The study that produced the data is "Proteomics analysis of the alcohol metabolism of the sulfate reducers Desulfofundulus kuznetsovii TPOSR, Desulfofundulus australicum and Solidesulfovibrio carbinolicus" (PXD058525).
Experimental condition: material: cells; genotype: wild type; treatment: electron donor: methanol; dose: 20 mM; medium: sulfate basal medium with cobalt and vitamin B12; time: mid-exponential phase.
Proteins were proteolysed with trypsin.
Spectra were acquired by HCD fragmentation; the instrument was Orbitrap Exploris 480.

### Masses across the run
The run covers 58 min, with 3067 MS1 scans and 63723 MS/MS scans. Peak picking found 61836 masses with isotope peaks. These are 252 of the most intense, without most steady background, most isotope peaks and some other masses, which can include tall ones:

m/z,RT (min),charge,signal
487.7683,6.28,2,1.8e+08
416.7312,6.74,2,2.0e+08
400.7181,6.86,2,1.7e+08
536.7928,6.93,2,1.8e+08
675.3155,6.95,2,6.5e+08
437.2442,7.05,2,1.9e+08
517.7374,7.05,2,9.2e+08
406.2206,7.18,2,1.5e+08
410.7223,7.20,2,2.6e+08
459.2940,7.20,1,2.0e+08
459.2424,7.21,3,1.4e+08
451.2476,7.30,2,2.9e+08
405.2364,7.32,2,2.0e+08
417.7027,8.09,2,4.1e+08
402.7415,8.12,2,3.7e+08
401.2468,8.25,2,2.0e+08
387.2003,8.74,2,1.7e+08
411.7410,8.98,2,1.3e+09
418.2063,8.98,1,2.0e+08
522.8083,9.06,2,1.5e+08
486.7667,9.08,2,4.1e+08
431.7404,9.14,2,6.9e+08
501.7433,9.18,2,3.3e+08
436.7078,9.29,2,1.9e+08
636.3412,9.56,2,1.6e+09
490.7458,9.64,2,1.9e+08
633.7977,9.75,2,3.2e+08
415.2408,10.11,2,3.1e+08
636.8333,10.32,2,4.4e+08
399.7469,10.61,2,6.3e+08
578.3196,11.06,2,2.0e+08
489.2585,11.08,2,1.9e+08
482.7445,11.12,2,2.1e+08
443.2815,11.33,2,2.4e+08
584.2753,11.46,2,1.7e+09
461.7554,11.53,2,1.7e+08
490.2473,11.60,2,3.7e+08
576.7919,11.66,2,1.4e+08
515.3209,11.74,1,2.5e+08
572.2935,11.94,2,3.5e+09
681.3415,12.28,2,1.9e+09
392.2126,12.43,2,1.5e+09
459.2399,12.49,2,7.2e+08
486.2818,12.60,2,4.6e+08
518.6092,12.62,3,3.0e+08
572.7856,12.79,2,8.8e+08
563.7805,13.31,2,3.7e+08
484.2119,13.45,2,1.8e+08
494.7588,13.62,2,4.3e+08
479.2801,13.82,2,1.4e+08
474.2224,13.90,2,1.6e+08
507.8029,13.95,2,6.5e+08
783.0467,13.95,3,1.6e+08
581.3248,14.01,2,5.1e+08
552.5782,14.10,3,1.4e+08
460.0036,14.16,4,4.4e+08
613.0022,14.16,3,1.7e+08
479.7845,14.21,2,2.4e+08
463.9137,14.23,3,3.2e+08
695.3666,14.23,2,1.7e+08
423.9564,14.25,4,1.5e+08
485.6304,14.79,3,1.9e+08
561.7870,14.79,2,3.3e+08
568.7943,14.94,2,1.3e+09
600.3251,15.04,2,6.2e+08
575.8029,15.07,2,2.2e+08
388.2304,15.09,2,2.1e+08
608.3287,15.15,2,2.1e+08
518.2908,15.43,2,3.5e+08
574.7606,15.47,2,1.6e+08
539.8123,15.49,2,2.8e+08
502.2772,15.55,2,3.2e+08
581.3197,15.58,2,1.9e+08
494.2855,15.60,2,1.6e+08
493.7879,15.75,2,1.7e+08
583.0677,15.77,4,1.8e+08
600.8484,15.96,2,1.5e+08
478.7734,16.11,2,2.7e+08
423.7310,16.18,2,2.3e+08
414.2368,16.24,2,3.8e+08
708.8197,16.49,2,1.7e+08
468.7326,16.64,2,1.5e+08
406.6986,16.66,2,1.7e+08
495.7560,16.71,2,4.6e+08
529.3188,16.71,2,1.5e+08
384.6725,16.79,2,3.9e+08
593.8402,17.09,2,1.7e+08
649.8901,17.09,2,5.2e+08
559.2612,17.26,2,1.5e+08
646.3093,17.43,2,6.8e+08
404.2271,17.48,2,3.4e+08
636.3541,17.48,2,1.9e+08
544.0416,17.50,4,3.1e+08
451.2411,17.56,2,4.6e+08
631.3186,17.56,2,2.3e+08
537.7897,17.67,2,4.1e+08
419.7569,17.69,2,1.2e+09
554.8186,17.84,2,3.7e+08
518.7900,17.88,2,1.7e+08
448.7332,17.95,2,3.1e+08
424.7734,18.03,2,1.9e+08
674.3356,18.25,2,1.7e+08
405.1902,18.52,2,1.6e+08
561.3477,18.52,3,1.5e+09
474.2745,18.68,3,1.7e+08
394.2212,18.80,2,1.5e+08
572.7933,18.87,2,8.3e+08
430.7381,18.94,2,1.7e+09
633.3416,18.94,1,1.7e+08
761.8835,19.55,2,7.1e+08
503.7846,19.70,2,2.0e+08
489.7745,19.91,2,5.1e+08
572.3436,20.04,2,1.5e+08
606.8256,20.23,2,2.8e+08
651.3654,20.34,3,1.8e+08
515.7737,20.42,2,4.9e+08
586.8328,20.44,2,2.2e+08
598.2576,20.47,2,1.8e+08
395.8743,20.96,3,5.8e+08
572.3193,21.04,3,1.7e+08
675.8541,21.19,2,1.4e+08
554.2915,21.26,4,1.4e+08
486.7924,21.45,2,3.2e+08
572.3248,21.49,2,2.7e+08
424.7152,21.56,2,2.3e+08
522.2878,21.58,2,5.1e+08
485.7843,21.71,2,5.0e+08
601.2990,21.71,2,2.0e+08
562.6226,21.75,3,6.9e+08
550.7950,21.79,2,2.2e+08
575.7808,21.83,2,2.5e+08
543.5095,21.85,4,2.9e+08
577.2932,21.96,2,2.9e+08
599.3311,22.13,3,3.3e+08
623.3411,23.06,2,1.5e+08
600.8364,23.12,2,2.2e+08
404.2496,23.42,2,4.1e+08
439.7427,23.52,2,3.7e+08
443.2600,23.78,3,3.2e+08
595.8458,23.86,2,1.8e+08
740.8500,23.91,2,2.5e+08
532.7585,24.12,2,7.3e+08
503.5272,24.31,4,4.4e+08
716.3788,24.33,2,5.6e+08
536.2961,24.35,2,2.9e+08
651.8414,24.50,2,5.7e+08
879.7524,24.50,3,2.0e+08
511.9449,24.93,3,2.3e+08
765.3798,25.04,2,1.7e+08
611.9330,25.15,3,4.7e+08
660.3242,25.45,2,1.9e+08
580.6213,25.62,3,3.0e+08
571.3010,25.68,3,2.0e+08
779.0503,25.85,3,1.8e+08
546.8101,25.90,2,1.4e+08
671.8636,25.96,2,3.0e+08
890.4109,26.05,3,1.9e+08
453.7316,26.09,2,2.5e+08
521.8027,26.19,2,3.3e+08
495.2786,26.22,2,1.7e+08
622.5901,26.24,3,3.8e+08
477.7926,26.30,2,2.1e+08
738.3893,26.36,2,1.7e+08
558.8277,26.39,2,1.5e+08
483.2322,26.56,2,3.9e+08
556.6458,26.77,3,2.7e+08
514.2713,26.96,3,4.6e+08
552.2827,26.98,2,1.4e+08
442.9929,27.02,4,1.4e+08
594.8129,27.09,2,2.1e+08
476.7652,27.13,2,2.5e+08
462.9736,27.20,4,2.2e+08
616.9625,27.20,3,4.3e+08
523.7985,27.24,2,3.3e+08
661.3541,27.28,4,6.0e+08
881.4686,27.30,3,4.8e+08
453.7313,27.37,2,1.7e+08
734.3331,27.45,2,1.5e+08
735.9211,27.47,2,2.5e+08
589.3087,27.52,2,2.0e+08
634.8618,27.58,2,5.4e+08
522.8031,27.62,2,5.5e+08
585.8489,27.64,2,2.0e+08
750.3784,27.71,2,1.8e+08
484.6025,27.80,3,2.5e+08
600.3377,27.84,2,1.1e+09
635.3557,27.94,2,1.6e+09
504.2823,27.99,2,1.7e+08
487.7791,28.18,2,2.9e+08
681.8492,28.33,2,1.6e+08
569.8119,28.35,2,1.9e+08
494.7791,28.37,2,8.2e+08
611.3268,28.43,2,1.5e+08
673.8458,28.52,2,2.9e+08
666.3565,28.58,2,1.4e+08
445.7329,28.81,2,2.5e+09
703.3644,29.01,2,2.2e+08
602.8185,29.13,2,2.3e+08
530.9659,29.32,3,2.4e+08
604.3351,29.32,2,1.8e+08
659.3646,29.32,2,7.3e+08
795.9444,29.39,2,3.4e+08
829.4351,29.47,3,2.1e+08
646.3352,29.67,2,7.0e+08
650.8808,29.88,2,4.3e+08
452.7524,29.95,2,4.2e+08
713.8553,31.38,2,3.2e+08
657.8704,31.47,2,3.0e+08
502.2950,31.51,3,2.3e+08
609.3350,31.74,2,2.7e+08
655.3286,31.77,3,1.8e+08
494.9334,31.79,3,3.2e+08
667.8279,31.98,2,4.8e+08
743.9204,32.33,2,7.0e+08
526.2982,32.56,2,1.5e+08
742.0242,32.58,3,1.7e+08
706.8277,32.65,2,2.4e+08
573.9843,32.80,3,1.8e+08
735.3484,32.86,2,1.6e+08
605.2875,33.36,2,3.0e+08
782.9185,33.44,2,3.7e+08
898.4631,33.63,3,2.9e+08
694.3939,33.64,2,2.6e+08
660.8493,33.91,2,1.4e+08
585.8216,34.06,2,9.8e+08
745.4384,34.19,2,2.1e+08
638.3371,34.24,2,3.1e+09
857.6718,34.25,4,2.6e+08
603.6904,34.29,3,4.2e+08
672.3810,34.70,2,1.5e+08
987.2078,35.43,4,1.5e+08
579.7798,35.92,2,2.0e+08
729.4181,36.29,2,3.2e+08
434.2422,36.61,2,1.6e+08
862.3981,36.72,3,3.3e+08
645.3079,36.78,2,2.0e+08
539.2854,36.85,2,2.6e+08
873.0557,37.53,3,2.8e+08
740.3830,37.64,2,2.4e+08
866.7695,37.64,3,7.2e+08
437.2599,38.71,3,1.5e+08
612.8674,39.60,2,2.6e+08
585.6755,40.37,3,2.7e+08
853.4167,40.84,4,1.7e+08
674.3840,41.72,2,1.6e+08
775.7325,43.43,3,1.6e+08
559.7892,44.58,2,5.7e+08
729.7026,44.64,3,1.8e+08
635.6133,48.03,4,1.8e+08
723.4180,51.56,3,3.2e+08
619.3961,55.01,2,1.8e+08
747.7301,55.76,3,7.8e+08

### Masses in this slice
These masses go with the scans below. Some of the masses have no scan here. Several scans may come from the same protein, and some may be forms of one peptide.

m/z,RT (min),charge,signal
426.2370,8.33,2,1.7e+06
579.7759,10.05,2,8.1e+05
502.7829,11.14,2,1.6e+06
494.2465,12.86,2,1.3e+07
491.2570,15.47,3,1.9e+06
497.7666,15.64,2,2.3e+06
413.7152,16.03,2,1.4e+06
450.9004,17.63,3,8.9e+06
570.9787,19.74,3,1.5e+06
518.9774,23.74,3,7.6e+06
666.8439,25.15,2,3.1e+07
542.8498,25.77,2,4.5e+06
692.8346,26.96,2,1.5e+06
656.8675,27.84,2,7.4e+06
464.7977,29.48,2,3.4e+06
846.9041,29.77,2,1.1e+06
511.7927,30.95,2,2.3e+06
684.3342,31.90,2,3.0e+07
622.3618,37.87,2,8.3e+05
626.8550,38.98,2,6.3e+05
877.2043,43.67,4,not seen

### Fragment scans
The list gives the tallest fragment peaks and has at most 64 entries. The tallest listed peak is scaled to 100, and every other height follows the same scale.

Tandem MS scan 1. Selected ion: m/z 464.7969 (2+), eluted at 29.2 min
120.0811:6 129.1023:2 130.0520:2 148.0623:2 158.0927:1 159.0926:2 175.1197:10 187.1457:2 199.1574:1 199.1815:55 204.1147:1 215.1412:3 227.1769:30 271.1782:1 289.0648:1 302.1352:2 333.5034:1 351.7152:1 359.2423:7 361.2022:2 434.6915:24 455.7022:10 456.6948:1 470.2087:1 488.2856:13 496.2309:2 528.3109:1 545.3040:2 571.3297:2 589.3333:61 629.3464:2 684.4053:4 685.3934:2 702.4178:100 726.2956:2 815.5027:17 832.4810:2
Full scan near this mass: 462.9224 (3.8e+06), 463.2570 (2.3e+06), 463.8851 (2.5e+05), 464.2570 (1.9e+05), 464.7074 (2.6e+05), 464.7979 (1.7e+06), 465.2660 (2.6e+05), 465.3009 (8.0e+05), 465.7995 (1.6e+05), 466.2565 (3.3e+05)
Assigned peaks:
y1: 175.1197
y3: 359.2423
y4: 488.2856
y5: 589.3333
y6: 702.4178
y6^2: 351.7152
y7: 815.5027
b2: 227.1769
y1-NH3: 158.0927
y2-NH3: 271.1782
y6-H2O: 684.4053
y6-NH3: 685.3934
a2: 199.1815
int. IT-CO: 187.1457
int. IT: 215.1412
int. TEA: 302.1352
Proposed sequence: LLITEALR
Confidence: 0.99
Close rivals: nothing close
Source protein: L-aspartate oxidase (nadB, A0A4P6HL14, Solidesulfovibrio carbinolicus)

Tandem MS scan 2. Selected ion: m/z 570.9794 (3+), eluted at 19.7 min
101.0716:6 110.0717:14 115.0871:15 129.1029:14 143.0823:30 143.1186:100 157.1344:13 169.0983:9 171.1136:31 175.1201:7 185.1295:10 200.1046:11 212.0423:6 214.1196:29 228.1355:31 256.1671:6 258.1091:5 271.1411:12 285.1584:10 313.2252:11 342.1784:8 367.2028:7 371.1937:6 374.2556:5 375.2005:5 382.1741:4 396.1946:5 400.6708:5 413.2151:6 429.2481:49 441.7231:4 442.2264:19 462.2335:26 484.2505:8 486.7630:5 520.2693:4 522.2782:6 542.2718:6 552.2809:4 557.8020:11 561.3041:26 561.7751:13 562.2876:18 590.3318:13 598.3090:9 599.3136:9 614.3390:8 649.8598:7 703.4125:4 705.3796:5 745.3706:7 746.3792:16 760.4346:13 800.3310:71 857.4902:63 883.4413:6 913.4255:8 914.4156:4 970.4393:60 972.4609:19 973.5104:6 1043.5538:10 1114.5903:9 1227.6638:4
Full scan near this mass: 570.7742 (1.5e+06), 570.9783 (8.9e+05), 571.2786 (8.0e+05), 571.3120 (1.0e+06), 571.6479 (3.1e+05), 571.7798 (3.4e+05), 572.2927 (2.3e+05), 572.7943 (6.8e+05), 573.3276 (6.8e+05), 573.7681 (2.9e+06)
Assigned peaks:
y1: 175.1201
y3: 374.2556
y5: 590.3318
y6: 703.4125
y7: 760.4346
y8: 857.4902
y8^2: 429.2481
y9^2: 486.7630
y10: 1043.5538
y10^2: 522.2782
y11: 1114.5903
y11^2: 557.8020
y12: 1227.6638
y12^2: 614.3390
y13^2: 649.8598
b2: 143.0823
b3: 214.1196
b4: 285.1584
b5: 413.2151
b6: 484.2505
y14-NH3^2: 705.3796
b5-NH3: 396.1946
a2: 115.0871
int. ALA: 256.1671
int. AAD: 258.1091
int. AAQ: 271.1411
int. AAAQ: 342.1784
int. LAAD: 371.1937
imm Q: 101.0716
Proposed sequence: AAAAQALAADPGLTDAKR
Confidence: 0.99
Close rivals: nothing close
Source protein: Uncharacterized protein (C3Y92_18570, A0A4P6HQY1, Solidesulfovibrio carbinolicus)

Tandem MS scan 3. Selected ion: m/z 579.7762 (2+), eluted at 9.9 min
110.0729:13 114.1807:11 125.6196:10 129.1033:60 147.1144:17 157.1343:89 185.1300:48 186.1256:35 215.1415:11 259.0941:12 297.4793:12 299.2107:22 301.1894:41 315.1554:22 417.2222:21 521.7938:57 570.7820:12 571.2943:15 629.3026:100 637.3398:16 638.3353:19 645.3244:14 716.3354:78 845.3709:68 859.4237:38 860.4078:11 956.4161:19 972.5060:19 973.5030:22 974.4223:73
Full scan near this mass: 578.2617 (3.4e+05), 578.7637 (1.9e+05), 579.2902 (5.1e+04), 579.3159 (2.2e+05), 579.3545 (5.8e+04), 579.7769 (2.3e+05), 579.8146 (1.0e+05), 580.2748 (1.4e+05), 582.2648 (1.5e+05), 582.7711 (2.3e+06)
Assigned peaks:
y3: 417.2222
y5: 629.3026
y5^2: 315.1554
y6: 716.3354
y7: 845.3709
y8: 974.4223
b2: 185.1300
y8-H2O: 956.4161
a2: 157.1343
int. EE: 259.0941
Proposed sequence: ALEESPDNQR
Confidence: 0.99
Close rivals: nothing close
Source protein: Uncharacterized protein (C3Y92_18570, A0A4P6HQY1, Solidesulfovibrio carbinolicus)

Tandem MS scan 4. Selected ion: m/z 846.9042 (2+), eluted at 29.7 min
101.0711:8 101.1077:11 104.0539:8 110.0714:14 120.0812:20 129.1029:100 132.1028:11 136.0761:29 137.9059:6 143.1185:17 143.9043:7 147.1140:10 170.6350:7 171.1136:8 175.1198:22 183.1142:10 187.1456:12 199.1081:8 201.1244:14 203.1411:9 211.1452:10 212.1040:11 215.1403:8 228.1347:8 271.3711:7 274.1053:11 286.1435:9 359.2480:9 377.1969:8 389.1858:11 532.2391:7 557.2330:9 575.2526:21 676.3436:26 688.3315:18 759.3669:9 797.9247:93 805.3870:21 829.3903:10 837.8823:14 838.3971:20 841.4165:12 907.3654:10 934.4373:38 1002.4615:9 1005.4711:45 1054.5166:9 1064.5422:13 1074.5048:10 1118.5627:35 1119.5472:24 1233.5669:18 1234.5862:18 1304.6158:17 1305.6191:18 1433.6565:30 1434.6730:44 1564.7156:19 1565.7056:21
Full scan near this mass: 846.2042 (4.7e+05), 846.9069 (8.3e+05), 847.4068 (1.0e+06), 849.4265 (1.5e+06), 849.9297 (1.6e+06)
Assigned peaks:
y1: 175.1198
y3: 377.1969
y6: 676.3436
y7: 805.3870
y8: 934.4373
y9: 1005.4711
y10: 1118.5627
y11: 1233.5669
y12: 1304.6158
y13: 1433.6565
y14: 1564.7156
b3: 389.1858
b5: 575.2526
b6: 688.3315
b7: 759.3669
b5-H2O: 557.2330
a1: 101.1077
prec-H2O^2: 837.8823
prec-NH3^2: 838.3971
imm M: 104.0539
y12 isotope: 1305.6191
y14 isotope: 1565.7056
Proposed sequence: KMEADLAEEGLEAMR
Confidence: 0.99
Close rivals: nothing close
Source protein: Uncharacterized protein (C3Y92_18570, A0A4P6HQY1, Solidesulfovibrio carbinolicus)

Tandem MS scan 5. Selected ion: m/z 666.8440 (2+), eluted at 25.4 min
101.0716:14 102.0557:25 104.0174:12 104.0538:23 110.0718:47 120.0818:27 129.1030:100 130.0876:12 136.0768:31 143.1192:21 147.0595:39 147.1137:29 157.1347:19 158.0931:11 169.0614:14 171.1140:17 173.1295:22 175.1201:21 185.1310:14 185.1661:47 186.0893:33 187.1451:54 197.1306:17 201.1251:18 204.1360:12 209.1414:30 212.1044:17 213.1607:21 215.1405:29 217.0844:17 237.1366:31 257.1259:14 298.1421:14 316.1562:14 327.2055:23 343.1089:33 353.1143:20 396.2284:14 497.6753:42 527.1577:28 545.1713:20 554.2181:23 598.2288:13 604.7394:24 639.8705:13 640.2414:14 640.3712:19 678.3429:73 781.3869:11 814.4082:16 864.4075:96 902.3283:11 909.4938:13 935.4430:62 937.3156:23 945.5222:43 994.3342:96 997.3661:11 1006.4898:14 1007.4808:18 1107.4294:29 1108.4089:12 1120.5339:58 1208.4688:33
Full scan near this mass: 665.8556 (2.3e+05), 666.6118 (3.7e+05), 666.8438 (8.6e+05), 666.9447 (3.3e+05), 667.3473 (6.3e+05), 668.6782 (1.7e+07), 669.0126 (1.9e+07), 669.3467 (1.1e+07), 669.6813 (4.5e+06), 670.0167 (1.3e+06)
Assigned peaks:
y1: 175.1201
y5: 678.3429
y7: 864.4075
y8: 935.4430
y9: 1006.4898
y10: 1120.5339
b2: 213.1607
b3: 327.2055
y1-NH3: 158.0931
a2: 185.1661
int. NAA: 257.1259
imm Q: 101.0716
imm E: 102.0557
imm M: 104.0538
imm F: 120.0818
Proposed sequence: LVNAAGEPFMQR
Confidence: 0.99
Close rivals: nothing close
Source protein: L-aspartate oxidase (nadB, A0A4P6HL14, Solidesulfovibrio carbinolicus)

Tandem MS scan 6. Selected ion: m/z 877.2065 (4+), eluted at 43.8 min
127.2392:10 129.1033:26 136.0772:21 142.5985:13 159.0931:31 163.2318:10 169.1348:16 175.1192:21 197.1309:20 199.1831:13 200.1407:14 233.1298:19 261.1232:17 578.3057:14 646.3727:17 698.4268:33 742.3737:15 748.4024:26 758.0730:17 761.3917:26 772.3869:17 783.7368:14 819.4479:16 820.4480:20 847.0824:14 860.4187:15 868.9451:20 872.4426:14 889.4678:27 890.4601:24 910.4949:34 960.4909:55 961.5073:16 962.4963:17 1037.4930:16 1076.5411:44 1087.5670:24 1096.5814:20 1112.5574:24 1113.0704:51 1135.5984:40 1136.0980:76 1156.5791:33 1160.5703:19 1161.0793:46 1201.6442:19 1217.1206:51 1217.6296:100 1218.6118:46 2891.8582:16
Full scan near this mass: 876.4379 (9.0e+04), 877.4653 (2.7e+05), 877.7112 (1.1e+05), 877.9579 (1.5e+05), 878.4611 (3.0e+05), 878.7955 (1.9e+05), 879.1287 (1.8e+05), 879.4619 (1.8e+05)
Assigned peaks:
y1: 175.1192
y5: 646.3727
y6: 761.3917
y7: 889.4678
y8: 960.4909
y20^2: 1112.5574
b6: 698.4268
b8: 910.4949
b9: 1096.5814
b19^2: 1076.5411
b21^2: 1160.5703
b22^2: 1217.1206
y7-NH3: 872.4426
imm W: 159.0931
b21^2 isotope: 1161.0793
b22^2 isotope: 1217.6296
Proposed sequence: RLLDSIPDWVSPGSNRNEDPALIAQDWATIR
Confidence: 0.90
Close rivals: nothing close
Source protein: L-aspartate oxidase (nadB, A0A4P6HL14, Solidesulfovibrio carbinolicus)

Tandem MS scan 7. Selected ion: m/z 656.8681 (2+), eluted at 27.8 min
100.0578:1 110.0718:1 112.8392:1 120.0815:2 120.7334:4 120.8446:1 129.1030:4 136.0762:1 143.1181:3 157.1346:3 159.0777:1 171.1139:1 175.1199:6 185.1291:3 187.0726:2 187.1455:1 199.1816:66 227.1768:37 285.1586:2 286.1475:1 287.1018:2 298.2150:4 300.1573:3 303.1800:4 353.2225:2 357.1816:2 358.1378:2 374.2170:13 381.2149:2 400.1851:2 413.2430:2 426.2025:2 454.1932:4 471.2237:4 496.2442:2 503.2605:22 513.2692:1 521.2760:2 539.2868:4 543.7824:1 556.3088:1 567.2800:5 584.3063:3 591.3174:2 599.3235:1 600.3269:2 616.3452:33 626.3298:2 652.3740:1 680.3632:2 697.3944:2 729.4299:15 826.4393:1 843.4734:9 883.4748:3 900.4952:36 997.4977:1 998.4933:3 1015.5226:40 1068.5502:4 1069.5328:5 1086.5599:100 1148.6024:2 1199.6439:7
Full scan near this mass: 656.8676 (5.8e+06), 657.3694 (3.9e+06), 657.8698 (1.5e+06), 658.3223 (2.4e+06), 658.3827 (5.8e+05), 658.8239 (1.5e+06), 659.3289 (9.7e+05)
Assigned peaks:
y1: 175.1199
y2: 303.1800
y3: 374.2170
y4: 503.2605
y5: 616.3452
y6: 729.4299
y7: 843.4734
y8: 900.4952
y9: 1015.5226
y10: 1086.5599
y10^2: 543.7824
y11: 1199.6439
y11^2: 600.3269
b2: 227.1768
b3: 298.2150
b4: 413.2430
b6: 584.3063
b7: 697.3944
y5-NH3: 599.3235
y7-NH3: 826.4393
y8-NH3: 883.4748
y9-NH3: 998.4933
y10-H2O: 1068.5502
y10-NH3: 1069.5328
y11-H2O^2: 591.3174
b6-NH3: 567.2800
b7-NH3: 680.3632
a2: 199.1816
a6: 556.3088
int. LA-CO: 157.1346
int. AD-CO: 159.0777
int. LA: 185.1291
int. AD: 187.0726
int. GNL: 285.1586
int. DGN: 287.1018
int. LAD: 300.1573
int. LADG: 357.1816
int. ADGN: 358.1378
int. DGNL: 400.1851
Proposed sequence: LLADGNLLEAQR
Confidence: 0.99
Close rivals: nothing close
Source protein: Uncharacterized protein (C3Y92_18570, A0A4P6HQY1, Solidesulfovibrio carbinolicus)

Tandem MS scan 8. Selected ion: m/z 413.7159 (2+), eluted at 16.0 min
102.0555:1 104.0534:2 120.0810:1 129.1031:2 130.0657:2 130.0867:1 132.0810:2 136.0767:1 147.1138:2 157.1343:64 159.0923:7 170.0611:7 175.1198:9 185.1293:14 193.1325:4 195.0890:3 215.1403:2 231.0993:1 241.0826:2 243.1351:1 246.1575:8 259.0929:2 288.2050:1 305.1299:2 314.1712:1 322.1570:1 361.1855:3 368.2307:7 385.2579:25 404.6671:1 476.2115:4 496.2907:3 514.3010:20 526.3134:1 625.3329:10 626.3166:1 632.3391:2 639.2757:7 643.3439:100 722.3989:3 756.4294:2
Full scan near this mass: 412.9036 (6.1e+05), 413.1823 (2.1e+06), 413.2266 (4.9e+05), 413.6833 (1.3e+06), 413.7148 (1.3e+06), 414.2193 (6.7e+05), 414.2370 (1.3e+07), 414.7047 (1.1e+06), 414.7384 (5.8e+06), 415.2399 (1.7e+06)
Assigned peaks: none
Proposed sequence: unknown

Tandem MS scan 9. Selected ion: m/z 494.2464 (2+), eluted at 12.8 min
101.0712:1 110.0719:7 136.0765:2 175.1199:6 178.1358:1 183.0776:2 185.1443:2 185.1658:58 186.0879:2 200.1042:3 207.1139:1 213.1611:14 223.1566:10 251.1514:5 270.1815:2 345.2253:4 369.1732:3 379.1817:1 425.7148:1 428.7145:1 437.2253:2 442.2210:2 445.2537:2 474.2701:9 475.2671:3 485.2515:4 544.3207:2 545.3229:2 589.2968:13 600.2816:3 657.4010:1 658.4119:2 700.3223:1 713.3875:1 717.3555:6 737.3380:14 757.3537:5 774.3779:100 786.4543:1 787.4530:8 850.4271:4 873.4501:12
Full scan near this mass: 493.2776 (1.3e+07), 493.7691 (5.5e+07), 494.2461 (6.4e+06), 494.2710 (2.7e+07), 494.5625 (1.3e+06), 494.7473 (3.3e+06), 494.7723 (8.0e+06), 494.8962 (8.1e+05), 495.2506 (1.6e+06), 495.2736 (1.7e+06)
Assigned peaks:
y1: 175.1199
y3: 485.2515
y4: 600.2816
y5: 737.3380
y5^2: 369.1732
y6: 850.4271
y6^2: 425.7148
b2: 251.1514
a2: 223.1566
imm H: 110.0719
imm Y: 136.0765
Proposed sequence: HIHDFYR
Confidence: 0.99
Close rivals: nothing close
Source protein: L-aspartate oxidase (nadB, A0A4P6HL14, Solidesulfovibrio carbinolicus)

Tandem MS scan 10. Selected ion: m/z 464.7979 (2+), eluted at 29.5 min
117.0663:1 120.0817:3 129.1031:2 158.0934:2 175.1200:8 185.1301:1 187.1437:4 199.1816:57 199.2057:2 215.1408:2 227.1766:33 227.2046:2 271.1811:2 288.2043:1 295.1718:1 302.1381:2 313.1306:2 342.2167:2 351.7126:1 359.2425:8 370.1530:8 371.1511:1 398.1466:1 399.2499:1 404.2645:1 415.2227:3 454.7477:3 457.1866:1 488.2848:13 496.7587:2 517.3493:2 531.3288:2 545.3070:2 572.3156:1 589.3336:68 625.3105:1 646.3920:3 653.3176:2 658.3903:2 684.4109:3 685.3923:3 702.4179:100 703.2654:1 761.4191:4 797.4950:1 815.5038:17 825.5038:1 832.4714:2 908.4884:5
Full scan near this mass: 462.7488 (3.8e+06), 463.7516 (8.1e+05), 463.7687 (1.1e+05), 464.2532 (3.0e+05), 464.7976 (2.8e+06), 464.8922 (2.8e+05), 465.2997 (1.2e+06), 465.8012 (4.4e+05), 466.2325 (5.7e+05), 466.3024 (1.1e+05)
The same precursor as scan 1 and at about the same time. Shared peaks include scan 1's b2, y1, y3, y4, y5, y6, y6^2 and y7.
Assigned peaks:
y1: 175.1200
y2: 288.2043
y3: 359.2425
y4: 488.2848
y5: 589.3336
y5^2: 295.1718
y6: 702.4179
y6^2: 351.7126
y7: 815.5038
b2: 227.1766
y1-NH3: 158.0934
y2-NH3: 271.1811
y3-NH3: 342.2167
y6-H2O: 684.4109
y6-NH3: 685.3923
y7-H2O: 797.4950
y7-H2O^2: 399.2499
a2: 199.1816
int. AL: 185.1301
int. IT-CO: 187.1437
int. IT: 215.1408
int. TEA: 302.1381
int. ITEA: 415.2227
Proposed sequence: LLITEALR
Confidence: 0.99
Close rivals: nothing close
Source protein: L-aspartate oxidase (nadB, A0A4P6HL14, Solidesulfovibrio carbinolicus)

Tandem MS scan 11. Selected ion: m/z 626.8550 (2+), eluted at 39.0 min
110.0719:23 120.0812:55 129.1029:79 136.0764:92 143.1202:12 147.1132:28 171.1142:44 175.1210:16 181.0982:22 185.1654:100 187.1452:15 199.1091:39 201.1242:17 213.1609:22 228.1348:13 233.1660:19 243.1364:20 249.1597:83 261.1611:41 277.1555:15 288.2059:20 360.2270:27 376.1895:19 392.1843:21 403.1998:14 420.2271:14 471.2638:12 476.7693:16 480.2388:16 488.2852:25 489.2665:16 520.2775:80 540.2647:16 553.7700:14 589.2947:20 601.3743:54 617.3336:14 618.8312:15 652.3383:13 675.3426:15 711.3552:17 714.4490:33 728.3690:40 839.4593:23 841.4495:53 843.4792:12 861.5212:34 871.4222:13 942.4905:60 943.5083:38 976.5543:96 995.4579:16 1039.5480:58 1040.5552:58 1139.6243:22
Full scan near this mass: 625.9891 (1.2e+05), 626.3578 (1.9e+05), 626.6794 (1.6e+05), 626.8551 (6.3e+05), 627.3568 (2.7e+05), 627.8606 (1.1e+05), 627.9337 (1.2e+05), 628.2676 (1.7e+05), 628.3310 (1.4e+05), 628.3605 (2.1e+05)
Assigned peaks:
y1: 147.1132
y3: 261.1611
y4: 360.2270
y5: 488.2852
y6: 601.3743
y7: 714.4490
y8: 861.5212
y9: 976.5543
y10: 1139.6243
b2: 277.1555
b3: 392.1843
b5: 652.3383
y1-H2O: 129.1029
y5-NH3: 471.2638
a2: 249.1597
int. DFL: 376.1895
imm F: 120.0812
imm Y: 136.0764
Proposed sequence: IYDFLLQVGGK
Confidence: 0.99
Close rivals: nothing close
Source protein: Uncharacterized protein (C3Y92_18570, A0A4P6HQY1, Solidesulfovibrio carbinolicus)

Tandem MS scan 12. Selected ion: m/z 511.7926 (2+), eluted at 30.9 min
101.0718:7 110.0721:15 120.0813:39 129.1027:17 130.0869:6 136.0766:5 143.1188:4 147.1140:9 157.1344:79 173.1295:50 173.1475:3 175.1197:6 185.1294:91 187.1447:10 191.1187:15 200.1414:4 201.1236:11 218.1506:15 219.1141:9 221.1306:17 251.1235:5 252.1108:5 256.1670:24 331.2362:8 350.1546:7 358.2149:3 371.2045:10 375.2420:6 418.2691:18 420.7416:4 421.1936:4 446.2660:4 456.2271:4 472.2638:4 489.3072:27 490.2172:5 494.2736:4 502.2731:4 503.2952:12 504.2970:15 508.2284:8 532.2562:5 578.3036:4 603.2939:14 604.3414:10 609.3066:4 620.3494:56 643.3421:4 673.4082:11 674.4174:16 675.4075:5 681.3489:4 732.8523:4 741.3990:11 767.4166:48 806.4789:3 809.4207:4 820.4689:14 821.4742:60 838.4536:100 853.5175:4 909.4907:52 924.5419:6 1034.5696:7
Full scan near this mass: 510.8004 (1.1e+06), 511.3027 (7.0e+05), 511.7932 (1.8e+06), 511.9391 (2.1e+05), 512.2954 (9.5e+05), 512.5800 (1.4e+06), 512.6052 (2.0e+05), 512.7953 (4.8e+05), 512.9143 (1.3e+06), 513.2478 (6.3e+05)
Assigned peaks:
y1: 147.1140
y2: 218.1506
y3: 331.2362
y4: 418.2691
y5: 489.3072
y6: 620.3494
y7: 767.4166
y8: 838.4536
y9: 909.4907
b2: 185.1294
b3: 256.1670
y1-H2O: 129.1027
y1-NH3: 130.0869
y2-H2O: 200.1414
y2-NH3: 201.1236
a2: 157.1344
int. AF-CO: 191.1187
int. AF: 219.1141
int. AFM: 350.1546
int. AAFM: 421.1936
imm F: 120.0813
Proposed sequence: LAAFMASLAK
Confidence: 0.99
Close rivals: nothing close
Source protein: Uncharacterized protein (C3Y92_18570, A0A4P6HQY1, Solidesulfovibrio carbinolicus)

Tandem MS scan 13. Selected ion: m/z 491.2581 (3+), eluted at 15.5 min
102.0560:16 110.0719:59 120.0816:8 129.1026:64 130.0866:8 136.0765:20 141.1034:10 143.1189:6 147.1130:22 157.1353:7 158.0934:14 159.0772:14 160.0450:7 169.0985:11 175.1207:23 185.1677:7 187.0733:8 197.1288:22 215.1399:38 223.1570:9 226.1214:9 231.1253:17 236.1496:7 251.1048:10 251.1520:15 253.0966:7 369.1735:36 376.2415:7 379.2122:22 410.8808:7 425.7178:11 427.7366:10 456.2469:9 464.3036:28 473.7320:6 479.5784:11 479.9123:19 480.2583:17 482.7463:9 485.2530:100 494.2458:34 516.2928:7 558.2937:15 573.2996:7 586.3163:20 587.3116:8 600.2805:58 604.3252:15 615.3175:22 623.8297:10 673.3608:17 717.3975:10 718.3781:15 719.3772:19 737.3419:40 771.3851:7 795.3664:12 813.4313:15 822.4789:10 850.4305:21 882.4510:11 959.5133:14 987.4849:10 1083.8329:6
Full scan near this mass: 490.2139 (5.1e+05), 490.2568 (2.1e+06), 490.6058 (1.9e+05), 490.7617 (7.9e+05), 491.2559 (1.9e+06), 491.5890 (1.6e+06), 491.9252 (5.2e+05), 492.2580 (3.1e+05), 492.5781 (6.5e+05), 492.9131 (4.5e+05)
Compared with scan 9, the neutral mass is about 484.27 Da heavier. Shared peaks include scan 9's y1, y3, y4, y5, y5^2, y6 and y6^2.
Assigned peaks:
y1: 175.1207
y3: 485.2530
y4: 600.2805
y5: 737.3419
y5^2: 369.1735
y6: 850.4305
y6^2: 425.7178
y8^2: 558.2937
y9^2: 615.3175
b8: 987.4849
b8^2: 494.2458
y1-NH3: 158.0934
b5-H2O: 604.3252
b6-H2O: 717.3975
b6-NH3: 718.3781
b7-H2O^2: 427.7366
a1: 102.0560
a2: 215.1399
a8: 959.5133
int. HI-CO: 223.1570
int. HI: 251.1520
int. HD: 253.0966
imm H: 110.0719
imm F: 120.0816
imm Y: 136.0765
Proposed sequence: ELNKHIHDFYR
Confidence: 0.99
Close rivals: nothing close
Source protein: L-aspartate oxidase (nadB, A0A4P6HL14, Solidesulfovibrio carbinolicus)

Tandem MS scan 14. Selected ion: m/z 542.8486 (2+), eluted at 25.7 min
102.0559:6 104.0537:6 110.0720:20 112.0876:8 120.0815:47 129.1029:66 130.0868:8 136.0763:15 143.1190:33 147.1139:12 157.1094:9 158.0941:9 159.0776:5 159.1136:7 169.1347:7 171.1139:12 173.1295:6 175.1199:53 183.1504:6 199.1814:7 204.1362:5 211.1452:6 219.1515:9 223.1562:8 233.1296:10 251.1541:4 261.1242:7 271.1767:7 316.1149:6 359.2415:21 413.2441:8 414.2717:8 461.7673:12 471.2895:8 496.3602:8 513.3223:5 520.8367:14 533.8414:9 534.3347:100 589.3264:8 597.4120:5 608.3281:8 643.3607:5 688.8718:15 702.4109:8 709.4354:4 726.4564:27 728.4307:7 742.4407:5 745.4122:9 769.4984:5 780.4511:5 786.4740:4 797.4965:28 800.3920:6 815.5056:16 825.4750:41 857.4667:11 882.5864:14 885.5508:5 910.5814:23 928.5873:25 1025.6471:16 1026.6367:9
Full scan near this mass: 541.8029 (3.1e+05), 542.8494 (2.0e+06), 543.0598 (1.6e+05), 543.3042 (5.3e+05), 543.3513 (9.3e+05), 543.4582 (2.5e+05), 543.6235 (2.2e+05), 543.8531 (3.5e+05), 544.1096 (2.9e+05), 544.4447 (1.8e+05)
Relative to scan 10, this peptide measures about 156.10 Da heavier. The peaks in common include scan 10's y1, y3, y5, y6 and y7.
Assigned peaks:
y1: 175.1199
y3: 359.2415
y5: 589.3264
y6: 702.4109
y7: 815.5056
y8: 928.5873
b4: 496.3602
b5: 597.4120
b6: 726.4564
b7: 797.4965
b8: 910.5814
y1-H2O: 157.1094
y1-NH3: 158.0941
y2-NH3: 271.1767
b6-NH3: 709.4354
b7-NH3: 780.4511
a7: 769.4984
a8: 882.5864
prec-H2O^2: 533.8414
prec-NH3^2: 534.3347
imm E: 102.0559
imm R-NH3: 112.0876
Proposed sequence: RLLITEALR
Confidence: 0.99
Close rivals: nothing close
Source protein: L-aspartate oxidase (nadB, A0A4P6HL14, Solidesulfovibrio carbinolicus)

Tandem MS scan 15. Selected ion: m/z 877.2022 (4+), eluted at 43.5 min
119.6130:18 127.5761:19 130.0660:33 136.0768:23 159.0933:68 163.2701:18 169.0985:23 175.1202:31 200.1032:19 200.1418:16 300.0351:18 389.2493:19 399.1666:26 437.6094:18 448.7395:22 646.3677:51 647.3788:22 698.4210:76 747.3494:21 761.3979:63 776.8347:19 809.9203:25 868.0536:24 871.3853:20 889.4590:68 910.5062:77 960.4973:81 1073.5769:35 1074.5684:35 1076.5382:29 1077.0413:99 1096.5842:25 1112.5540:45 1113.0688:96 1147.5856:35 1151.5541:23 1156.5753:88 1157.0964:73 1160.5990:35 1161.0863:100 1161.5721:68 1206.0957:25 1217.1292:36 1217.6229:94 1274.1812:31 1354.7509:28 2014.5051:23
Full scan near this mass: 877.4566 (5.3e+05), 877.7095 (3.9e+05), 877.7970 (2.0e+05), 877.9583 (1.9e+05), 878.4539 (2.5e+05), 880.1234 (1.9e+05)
The same precursor as scan 6 and at about the same time. Recurring here: that scan's b19^2, b22^2, y1, y5, y6, y7, y8 and y20^2.
Assigned peaks:
y1: 175.1202
y3: 389.2493
y5: 646.3677
y6: 761.3979
y7: 889.4590
y8: 960.4973
y9: 1073.5769
y12: 1354.7509
y20^2: 1112.5540
b6: 698.4210
b8: 910.5062
b9: 1096.5842
b19^2: 1076.5382
b22^2: 1217.1292
y21-NH3^2: 1147.5856
b21-H2O^2: 1151.5541
int. PDW: 399.1666
imm W: 159.0933
b22^2 isotope: 1217.6229
Proposed sequence: RLLDSIPDWVSPGSNRNEDPALIAQDWATIR
Confidence: 0.90
Close rivals: nothing close
Source protein: L-aspartate oxidase (nadB, A0A4P6HL14, Solidesulfovibrio carbinolicus)

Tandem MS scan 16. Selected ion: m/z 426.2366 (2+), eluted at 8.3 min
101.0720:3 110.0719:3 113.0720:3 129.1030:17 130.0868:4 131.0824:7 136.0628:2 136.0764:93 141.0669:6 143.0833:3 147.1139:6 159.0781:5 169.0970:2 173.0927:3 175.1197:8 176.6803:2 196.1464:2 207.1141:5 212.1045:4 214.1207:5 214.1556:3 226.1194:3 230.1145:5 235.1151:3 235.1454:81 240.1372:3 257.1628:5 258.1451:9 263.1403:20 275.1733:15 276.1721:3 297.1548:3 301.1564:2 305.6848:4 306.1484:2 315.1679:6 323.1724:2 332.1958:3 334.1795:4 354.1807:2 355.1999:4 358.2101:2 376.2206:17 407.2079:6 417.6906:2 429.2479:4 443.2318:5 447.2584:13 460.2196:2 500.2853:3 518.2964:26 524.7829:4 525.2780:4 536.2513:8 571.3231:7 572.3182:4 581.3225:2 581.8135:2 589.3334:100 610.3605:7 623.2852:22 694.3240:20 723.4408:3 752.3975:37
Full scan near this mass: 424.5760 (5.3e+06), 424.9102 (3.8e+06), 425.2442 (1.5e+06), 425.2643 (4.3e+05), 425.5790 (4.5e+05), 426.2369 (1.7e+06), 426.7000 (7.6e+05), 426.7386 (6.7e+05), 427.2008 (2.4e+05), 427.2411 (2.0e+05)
Assigned peaks:
y1: 147.1139
y2: 275.1733
y3: 376.2206
y4: 447.2584
y5: 518.2964
y6: 589.3334
y7: 752.3975
b2: 263.1403
b3: 334.1795
y1-H2O: 129.1030
y1-NH3: 130.0868
y2-H2O: 257.1628
y2-NH3: 258.1451
y3-H2O: 358.2101
y4-H2O: 429.2479
y5-H2O: 500.2853
y6-H2O: 571.3231
a2: 235.1454
int. AA: 143.0833
int. AT: 173.0927
int. TQ-H2O: 212.1045
int. AAA: 214.1207
int. TQ: 230.1145
int. YAA: 306.1484
int. AAAT: 315.1679
imm Q: 101.0720
imm Y: 136.0764
Proposed sequence: VYAAATQK
Confidence: 0.99
Close rivals: nothing close
Source protein: Uncharacterized protein (C3Y92_18570, A0A4P6HQY1, Solidesulfovibrio carbinolicus)

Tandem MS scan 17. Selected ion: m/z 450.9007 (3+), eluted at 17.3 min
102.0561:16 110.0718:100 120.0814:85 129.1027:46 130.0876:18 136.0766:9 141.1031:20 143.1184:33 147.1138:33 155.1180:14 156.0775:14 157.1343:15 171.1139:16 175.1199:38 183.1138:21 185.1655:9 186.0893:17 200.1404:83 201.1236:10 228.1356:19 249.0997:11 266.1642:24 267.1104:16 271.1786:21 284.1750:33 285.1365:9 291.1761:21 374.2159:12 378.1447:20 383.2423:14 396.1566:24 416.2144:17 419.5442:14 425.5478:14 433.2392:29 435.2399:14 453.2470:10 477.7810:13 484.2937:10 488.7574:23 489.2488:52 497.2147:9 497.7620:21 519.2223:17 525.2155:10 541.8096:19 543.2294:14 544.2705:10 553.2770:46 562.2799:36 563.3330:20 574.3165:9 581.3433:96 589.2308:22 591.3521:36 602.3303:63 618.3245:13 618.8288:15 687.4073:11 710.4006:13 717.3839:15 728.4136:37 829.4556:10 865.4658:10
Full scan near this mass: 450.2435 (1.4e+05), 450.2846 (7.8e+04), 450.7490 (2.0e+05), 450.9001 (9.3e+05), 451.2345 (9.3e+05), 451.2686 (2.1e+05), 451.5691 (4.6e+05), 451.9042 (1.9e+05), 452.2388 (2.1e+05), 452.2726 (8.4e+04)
Assigned peaks:
y1: 147.1138
y2: 284.1750
y3: 383.2423
y4: 484.2937
y5: 581.3433
y5^2: 291.1761
y6: 728.4136
y7: 865.4658
y7^2: 433.2392
y8^2: 497.7620
y9^2: 562.2799
y10^2: 618.8288
b2: 228.1356
y1-H2O: 129.1027
y1-NH3: 130.0876
y2-H2O: 266.1642
y5-H2O: 563.3330
y6-H2O: 710.4006
y8-H2O^2: 488.7574
y8-NH3^2: 489.2488
y9-H2O^2: 553.2770
a2: 200.1404
int. TV-H2O: 183.1138
int. TV: 201.1236
int. EH-H2O: 249.0997
int. EH: 267.1104
int. HF: 285.1365
int. EEH-H2O: 378.1447
int. EEH: 396.1566
int. PTVH: 435.2399
imm E: 102.0561
imm H: 110.0718
imm F: 120.0814
Proposed sequence: NLEEHFPTVHK
Confidence: 0.99
Close rivals: nothing close
Source protein: L-aspartate oxidase (nadB, A0A4P6HL14, Solidesulfovibrio carbinolicus)

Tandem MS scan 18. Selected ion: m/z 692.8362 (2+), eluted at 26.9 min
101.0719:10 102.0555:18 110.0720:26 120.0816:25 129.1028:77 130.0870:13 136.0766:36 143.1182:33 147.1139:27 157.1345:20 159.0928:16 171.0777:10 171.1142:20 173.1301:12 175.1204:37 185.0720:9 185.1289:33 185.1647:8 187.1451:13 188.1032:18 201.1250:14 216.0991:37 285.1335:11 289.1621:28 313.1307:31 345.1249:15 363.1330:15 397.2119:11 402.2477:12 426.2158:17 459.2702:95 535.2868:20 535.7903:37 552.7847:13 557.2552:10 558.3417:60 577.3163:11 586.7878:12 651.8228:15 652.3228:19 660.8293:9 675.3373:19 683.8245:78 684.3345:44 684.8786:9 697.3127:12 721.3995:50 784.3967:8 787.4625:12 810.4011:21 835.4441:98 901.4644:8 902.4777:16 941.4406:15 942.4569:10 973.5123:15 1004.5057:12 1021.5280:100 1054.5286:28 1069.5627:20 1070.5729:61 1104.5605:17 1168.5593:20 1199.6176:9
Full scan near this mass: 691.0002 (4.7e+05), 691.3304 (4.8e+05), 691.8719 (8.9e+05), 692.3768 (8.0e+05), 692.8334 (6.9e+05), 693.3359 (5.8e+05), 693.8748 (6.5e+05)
Assigned peaks:
y1: 175.1204
y2: 289.1621
y3: 402.2477
y4: 459.2702
y5: 558.3417
y6: 721.3995
y7: 835.4441
y8: 1021.5280
y9: 1168.5593
b2: 216.0991
b3: 363.1330
y8-NH3: 1004.5057
y9-CH4SO: 1104.5605
b3-H2O: 345.1249
a2: 188.1032
prec-NH3^2: 683.8245
int. GI-CO: 143.1182
int. GI: 171.1142
imm Y: 136.0766
imm W: 159.0928
Proposed sequence: NTM(+15.99)WNYVGINR picked at isotope +1
Confidence: 0.99
Close rivals: nothing close
Source protein: L-aspartate oxidase (nadB, A0A4P6HL14, Solidesulfovibrio carbinolicus)

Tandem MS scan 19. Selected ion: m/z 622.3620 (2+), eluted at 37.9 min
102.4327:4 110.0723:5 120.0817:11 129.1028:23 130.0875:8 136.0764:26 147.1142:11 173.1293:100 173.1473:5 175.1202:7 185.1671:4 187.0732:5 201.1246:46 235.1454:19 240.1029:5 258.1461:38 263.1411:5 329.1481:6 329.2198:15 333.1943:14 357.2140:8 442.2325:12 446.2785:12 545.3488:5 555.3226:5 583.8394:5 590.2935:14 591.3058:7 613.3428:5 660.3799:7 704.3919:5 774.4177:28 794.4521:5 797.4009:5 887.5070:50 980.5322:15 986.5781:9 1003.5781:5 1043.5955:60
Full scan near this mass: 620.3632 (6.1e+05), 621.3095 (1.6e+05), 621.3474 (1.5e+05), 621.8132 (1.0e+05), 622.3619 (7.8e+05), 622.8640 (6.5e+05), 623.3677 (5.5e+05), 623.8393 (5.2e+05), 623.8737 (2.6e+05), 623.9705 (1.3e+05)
Assigned peaks:
y1: 147.1142
y2: 333.1943
y3: 446.2785
y4: 545.3488
y5: 660.3799
y6: 774.4177
y7: 887.5070
y8: 986.5781
y9: 1043.5955
b2: 201.1246
b3: 258.1461
b4: 357.2140
y1-H2O: 129.1028
y1-NH3: 130.0875
a2: 173.1293
a4: 329.2198
int. NDV: 329.1481
int. VIND: 442.2325
Proposed sequence: SLGVINDVLWK
Confidence: 0.99
Close rivals: nothing close
Source protein: Glycosyl transferase (C3Y92_12105, A0A4P6HQA1, Solidesulfovibrio carbinolicus)

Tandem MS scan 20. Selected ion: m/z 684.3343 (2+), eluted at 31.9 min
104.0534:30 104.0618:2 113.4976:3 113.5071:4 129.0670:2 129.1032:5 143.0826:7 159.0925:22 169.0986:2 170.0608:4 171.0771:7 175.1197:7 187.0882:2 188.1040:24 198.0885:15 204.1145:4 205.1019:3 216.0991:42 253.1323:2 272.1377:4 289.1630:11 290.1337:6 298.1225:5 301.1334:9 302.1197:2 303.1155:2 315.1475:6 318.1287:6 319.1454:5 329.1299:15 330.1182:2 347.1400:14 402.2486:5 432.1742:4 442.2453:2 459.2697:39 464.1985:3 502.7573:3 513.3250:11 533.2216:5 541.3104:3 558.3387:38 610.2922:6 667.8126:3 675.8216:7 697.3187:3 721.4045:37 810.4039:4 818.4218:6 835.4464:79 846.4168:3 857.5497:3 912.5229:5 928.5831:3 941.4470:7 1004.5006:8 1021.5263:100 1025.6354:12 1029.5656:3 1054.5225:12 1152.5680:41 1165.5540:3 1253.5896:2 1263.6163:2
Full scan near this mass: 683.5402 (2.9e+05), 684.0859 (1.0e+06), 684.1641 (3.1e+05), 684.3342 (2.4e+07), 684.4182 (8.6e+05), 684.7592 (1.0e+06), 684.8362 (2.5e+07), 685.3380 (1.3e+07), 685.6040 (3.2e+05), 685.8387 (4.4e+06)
Assigned peaks:
y1: 175.1197
y2: 289.1630
y3: 402.2486
y4: 459.2697
y5: 558.3387
y6: 721.4045
y7: 835.4464
y8: 1021.5263
y9: 1152.5680
b2: 216.0991
b3: 347.1400
b4: 533.2216
y2-NH3: 272.1377
y4-NH3: 442.2453
y5-NH3: 541.3104
y7-NH3: 818.4218
y8-NH3: 1004.5006
y8-NH3^2: 502.7573
b2-H2O: 198.0885
b3-H2O: 329.1299
a2: 188.1040
a3: 319.1454
prec-NH3^2: 675.8216
int. MW-CO: 290.1337
int. WN: 301.1334
int. MW: 318.1287
int. MWN: 432.1742
int. WNY: 464.1985
imm M: 104.0534
imm W: 159.0925
Proposed sequence: NTMWNYVGINR
Confidence: 0.99
Close rivals: nothing close
Source protein: L-aspartate oxidase (nadB, A0A4P6HL14, Solidesulfovibrio carbinolicus)
Probably mixed in: WQIMINGESYK, 2+, precursor 684.84. Ions: b2 315.1475, y6 697.3187, y7 810.4039, y8 941.4470, y9 1054.5225

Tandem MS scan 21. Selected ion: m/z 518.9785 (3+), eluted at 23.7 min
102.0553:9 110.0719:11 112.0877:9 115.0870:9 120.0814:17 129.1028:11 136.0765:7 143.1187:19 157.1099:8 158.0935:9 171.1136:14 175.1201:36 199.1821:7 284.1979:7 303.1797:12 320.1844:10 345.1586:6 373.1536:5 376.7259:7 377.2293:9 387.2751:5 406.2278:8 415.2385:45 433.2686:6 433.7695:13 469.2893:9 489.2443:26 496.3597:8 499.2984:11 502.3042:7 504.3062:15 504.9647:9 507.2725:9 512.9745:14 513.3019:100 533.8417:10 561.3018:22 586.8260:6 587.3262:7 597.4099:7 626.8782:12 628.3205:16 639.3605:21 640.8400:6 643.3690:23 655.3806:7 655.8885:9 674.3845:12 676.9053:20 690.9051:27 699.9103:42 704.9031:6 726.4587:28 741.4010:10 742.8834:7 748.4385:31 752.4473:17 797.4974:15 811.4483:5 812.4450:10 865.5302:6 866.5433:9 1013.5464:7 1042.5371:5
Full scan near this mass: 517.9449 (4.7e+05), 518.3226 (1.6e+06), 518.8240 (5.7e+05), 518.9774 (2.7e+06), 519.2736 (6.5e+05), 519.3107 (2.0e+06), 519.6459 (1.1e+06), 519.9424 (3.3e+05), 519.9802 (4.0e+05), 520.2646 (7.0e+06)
Compared with scan 14, the neutral mass is about 470.23 Da heavier. Shared peaks include that scan's b4, b5, b6, b7 and y1.
Assigned peaks:
y1: 175.1201
y3: 303.1797
y5: 489.2443
y8^2: 415.2385
y11^2: 586.8260
y12^2: 643.3690
y13^2: 699.9103
b4: 496.3597
b5: 597.4099
b6: 726.4587
b7: 797.4974
b9^2: 533.8417
b11^2: 626.8782
b12^2: 655.3806
b13^2: 690.9051
y1-H2O: 157.1099
y1-NH3: 158.0935
y6-NH3: 628.3205
y7-NH3: 741.4010
y8-NH3: 812.4450
y8-H2O^2: 406.2278
y10-NH3: 1042.5371
prec-H2O^3: 512.9745
prec-NH3^3: 513.3019
imm E: 102.0553
imm R-NH3: 112.0877
y11^2 isotope: 587.3262
b12^2 isotope: 655.8885
Proposed sequence: RLLITEALRGEGAR
Confidence: 0.99
Close rivals: nothing close
Source protein: L-aspartate oxidase (nadB, A0A4P6HL14, Solidesulfovibrio carbinolicus)
Probably mixed in: VAILHDIVR, 2+, precursor 518.32. Ions: b2 171.1136, b3 284.1979, y3 387.2751, y4 502.3042, y5 639.3605, y6 752.4473, y7 865.5302

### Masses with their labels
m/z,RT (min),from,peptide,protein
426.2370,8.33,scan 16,VYAAATQK,Uncharacterized protein (A0A4P6HQY1)
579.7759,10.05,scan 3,ALEESPDNQR,Uncharacterized protein (A0A4P6HQY1)
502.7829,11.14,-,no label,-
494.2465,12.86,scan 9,HIHDFYR,nadB
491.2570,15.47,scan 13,ELNKHIHDFYR,nadB
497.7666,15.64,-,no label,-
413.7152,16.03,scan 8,no label,-
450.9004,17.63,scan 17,NLEEHFPTVHK,nadB
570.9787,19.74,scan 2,AAAAQALAADPGLTDAKR,Uncharacterized protein (A0A4P6HQY1)
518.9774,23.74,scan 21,RLLITEALRGEGAR,nadB
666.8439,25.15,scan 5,LVNAAGEPFMQR,nadB
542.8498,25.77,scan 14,RLLITEALR,nadB
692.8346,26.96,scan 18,NTM(+15.99)WNYVGINR picked at isotope +1,nadB
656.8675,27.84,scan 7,LLADGNLLEAQR,Uncharacterized protein (A0A4P6HQY1)
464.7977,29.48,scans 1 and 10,LLITEALR,nadB
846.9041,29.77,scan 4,KMEADLAEEGLEAMR,Uncharacterized protein (A0A4P6HQY1)
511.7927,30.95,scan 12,LAAFMASLAK,Uncharacterized protein (A0A4P6HQY1)
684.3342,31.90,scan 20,NTMWNYVGINR,nadB
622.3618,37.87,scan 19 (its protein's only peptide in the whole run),SLGVINDVLWK,Glycosyl transferase (A0A4P6HQA1) (rests on one peptide)
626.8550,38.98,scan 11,IYDFLLQVGGK,Uncharacterized protein (A0A4P6HQY1)
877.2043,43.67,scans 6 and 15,RLLDSIPDWVSPGSNRNEDPALIAQDWATIR,nadB

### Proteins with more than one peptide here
- Scans 1, 5, 6, 9, 10, 13, 14, 15, 17, 18, 20 and 21: 9 peptides of L-aspartate oxidase (nadB, A0A4P6HL14, Solidesulfovibrio carbinolicus). These scans cover residues 259-284, 323-333, 422-463 and 477-487 of its 526 residues.
- Scans 2, 3, 4, 7, 11, 12 and 16: 7 peptides of Uncharacterized protein (C3Y92_18570, A0A4P6HQY1, Solidesulfovibrio carbinolicus). These scans cover residues 86-110, 126-137, 176-196 and 239-264 of its 273 residues.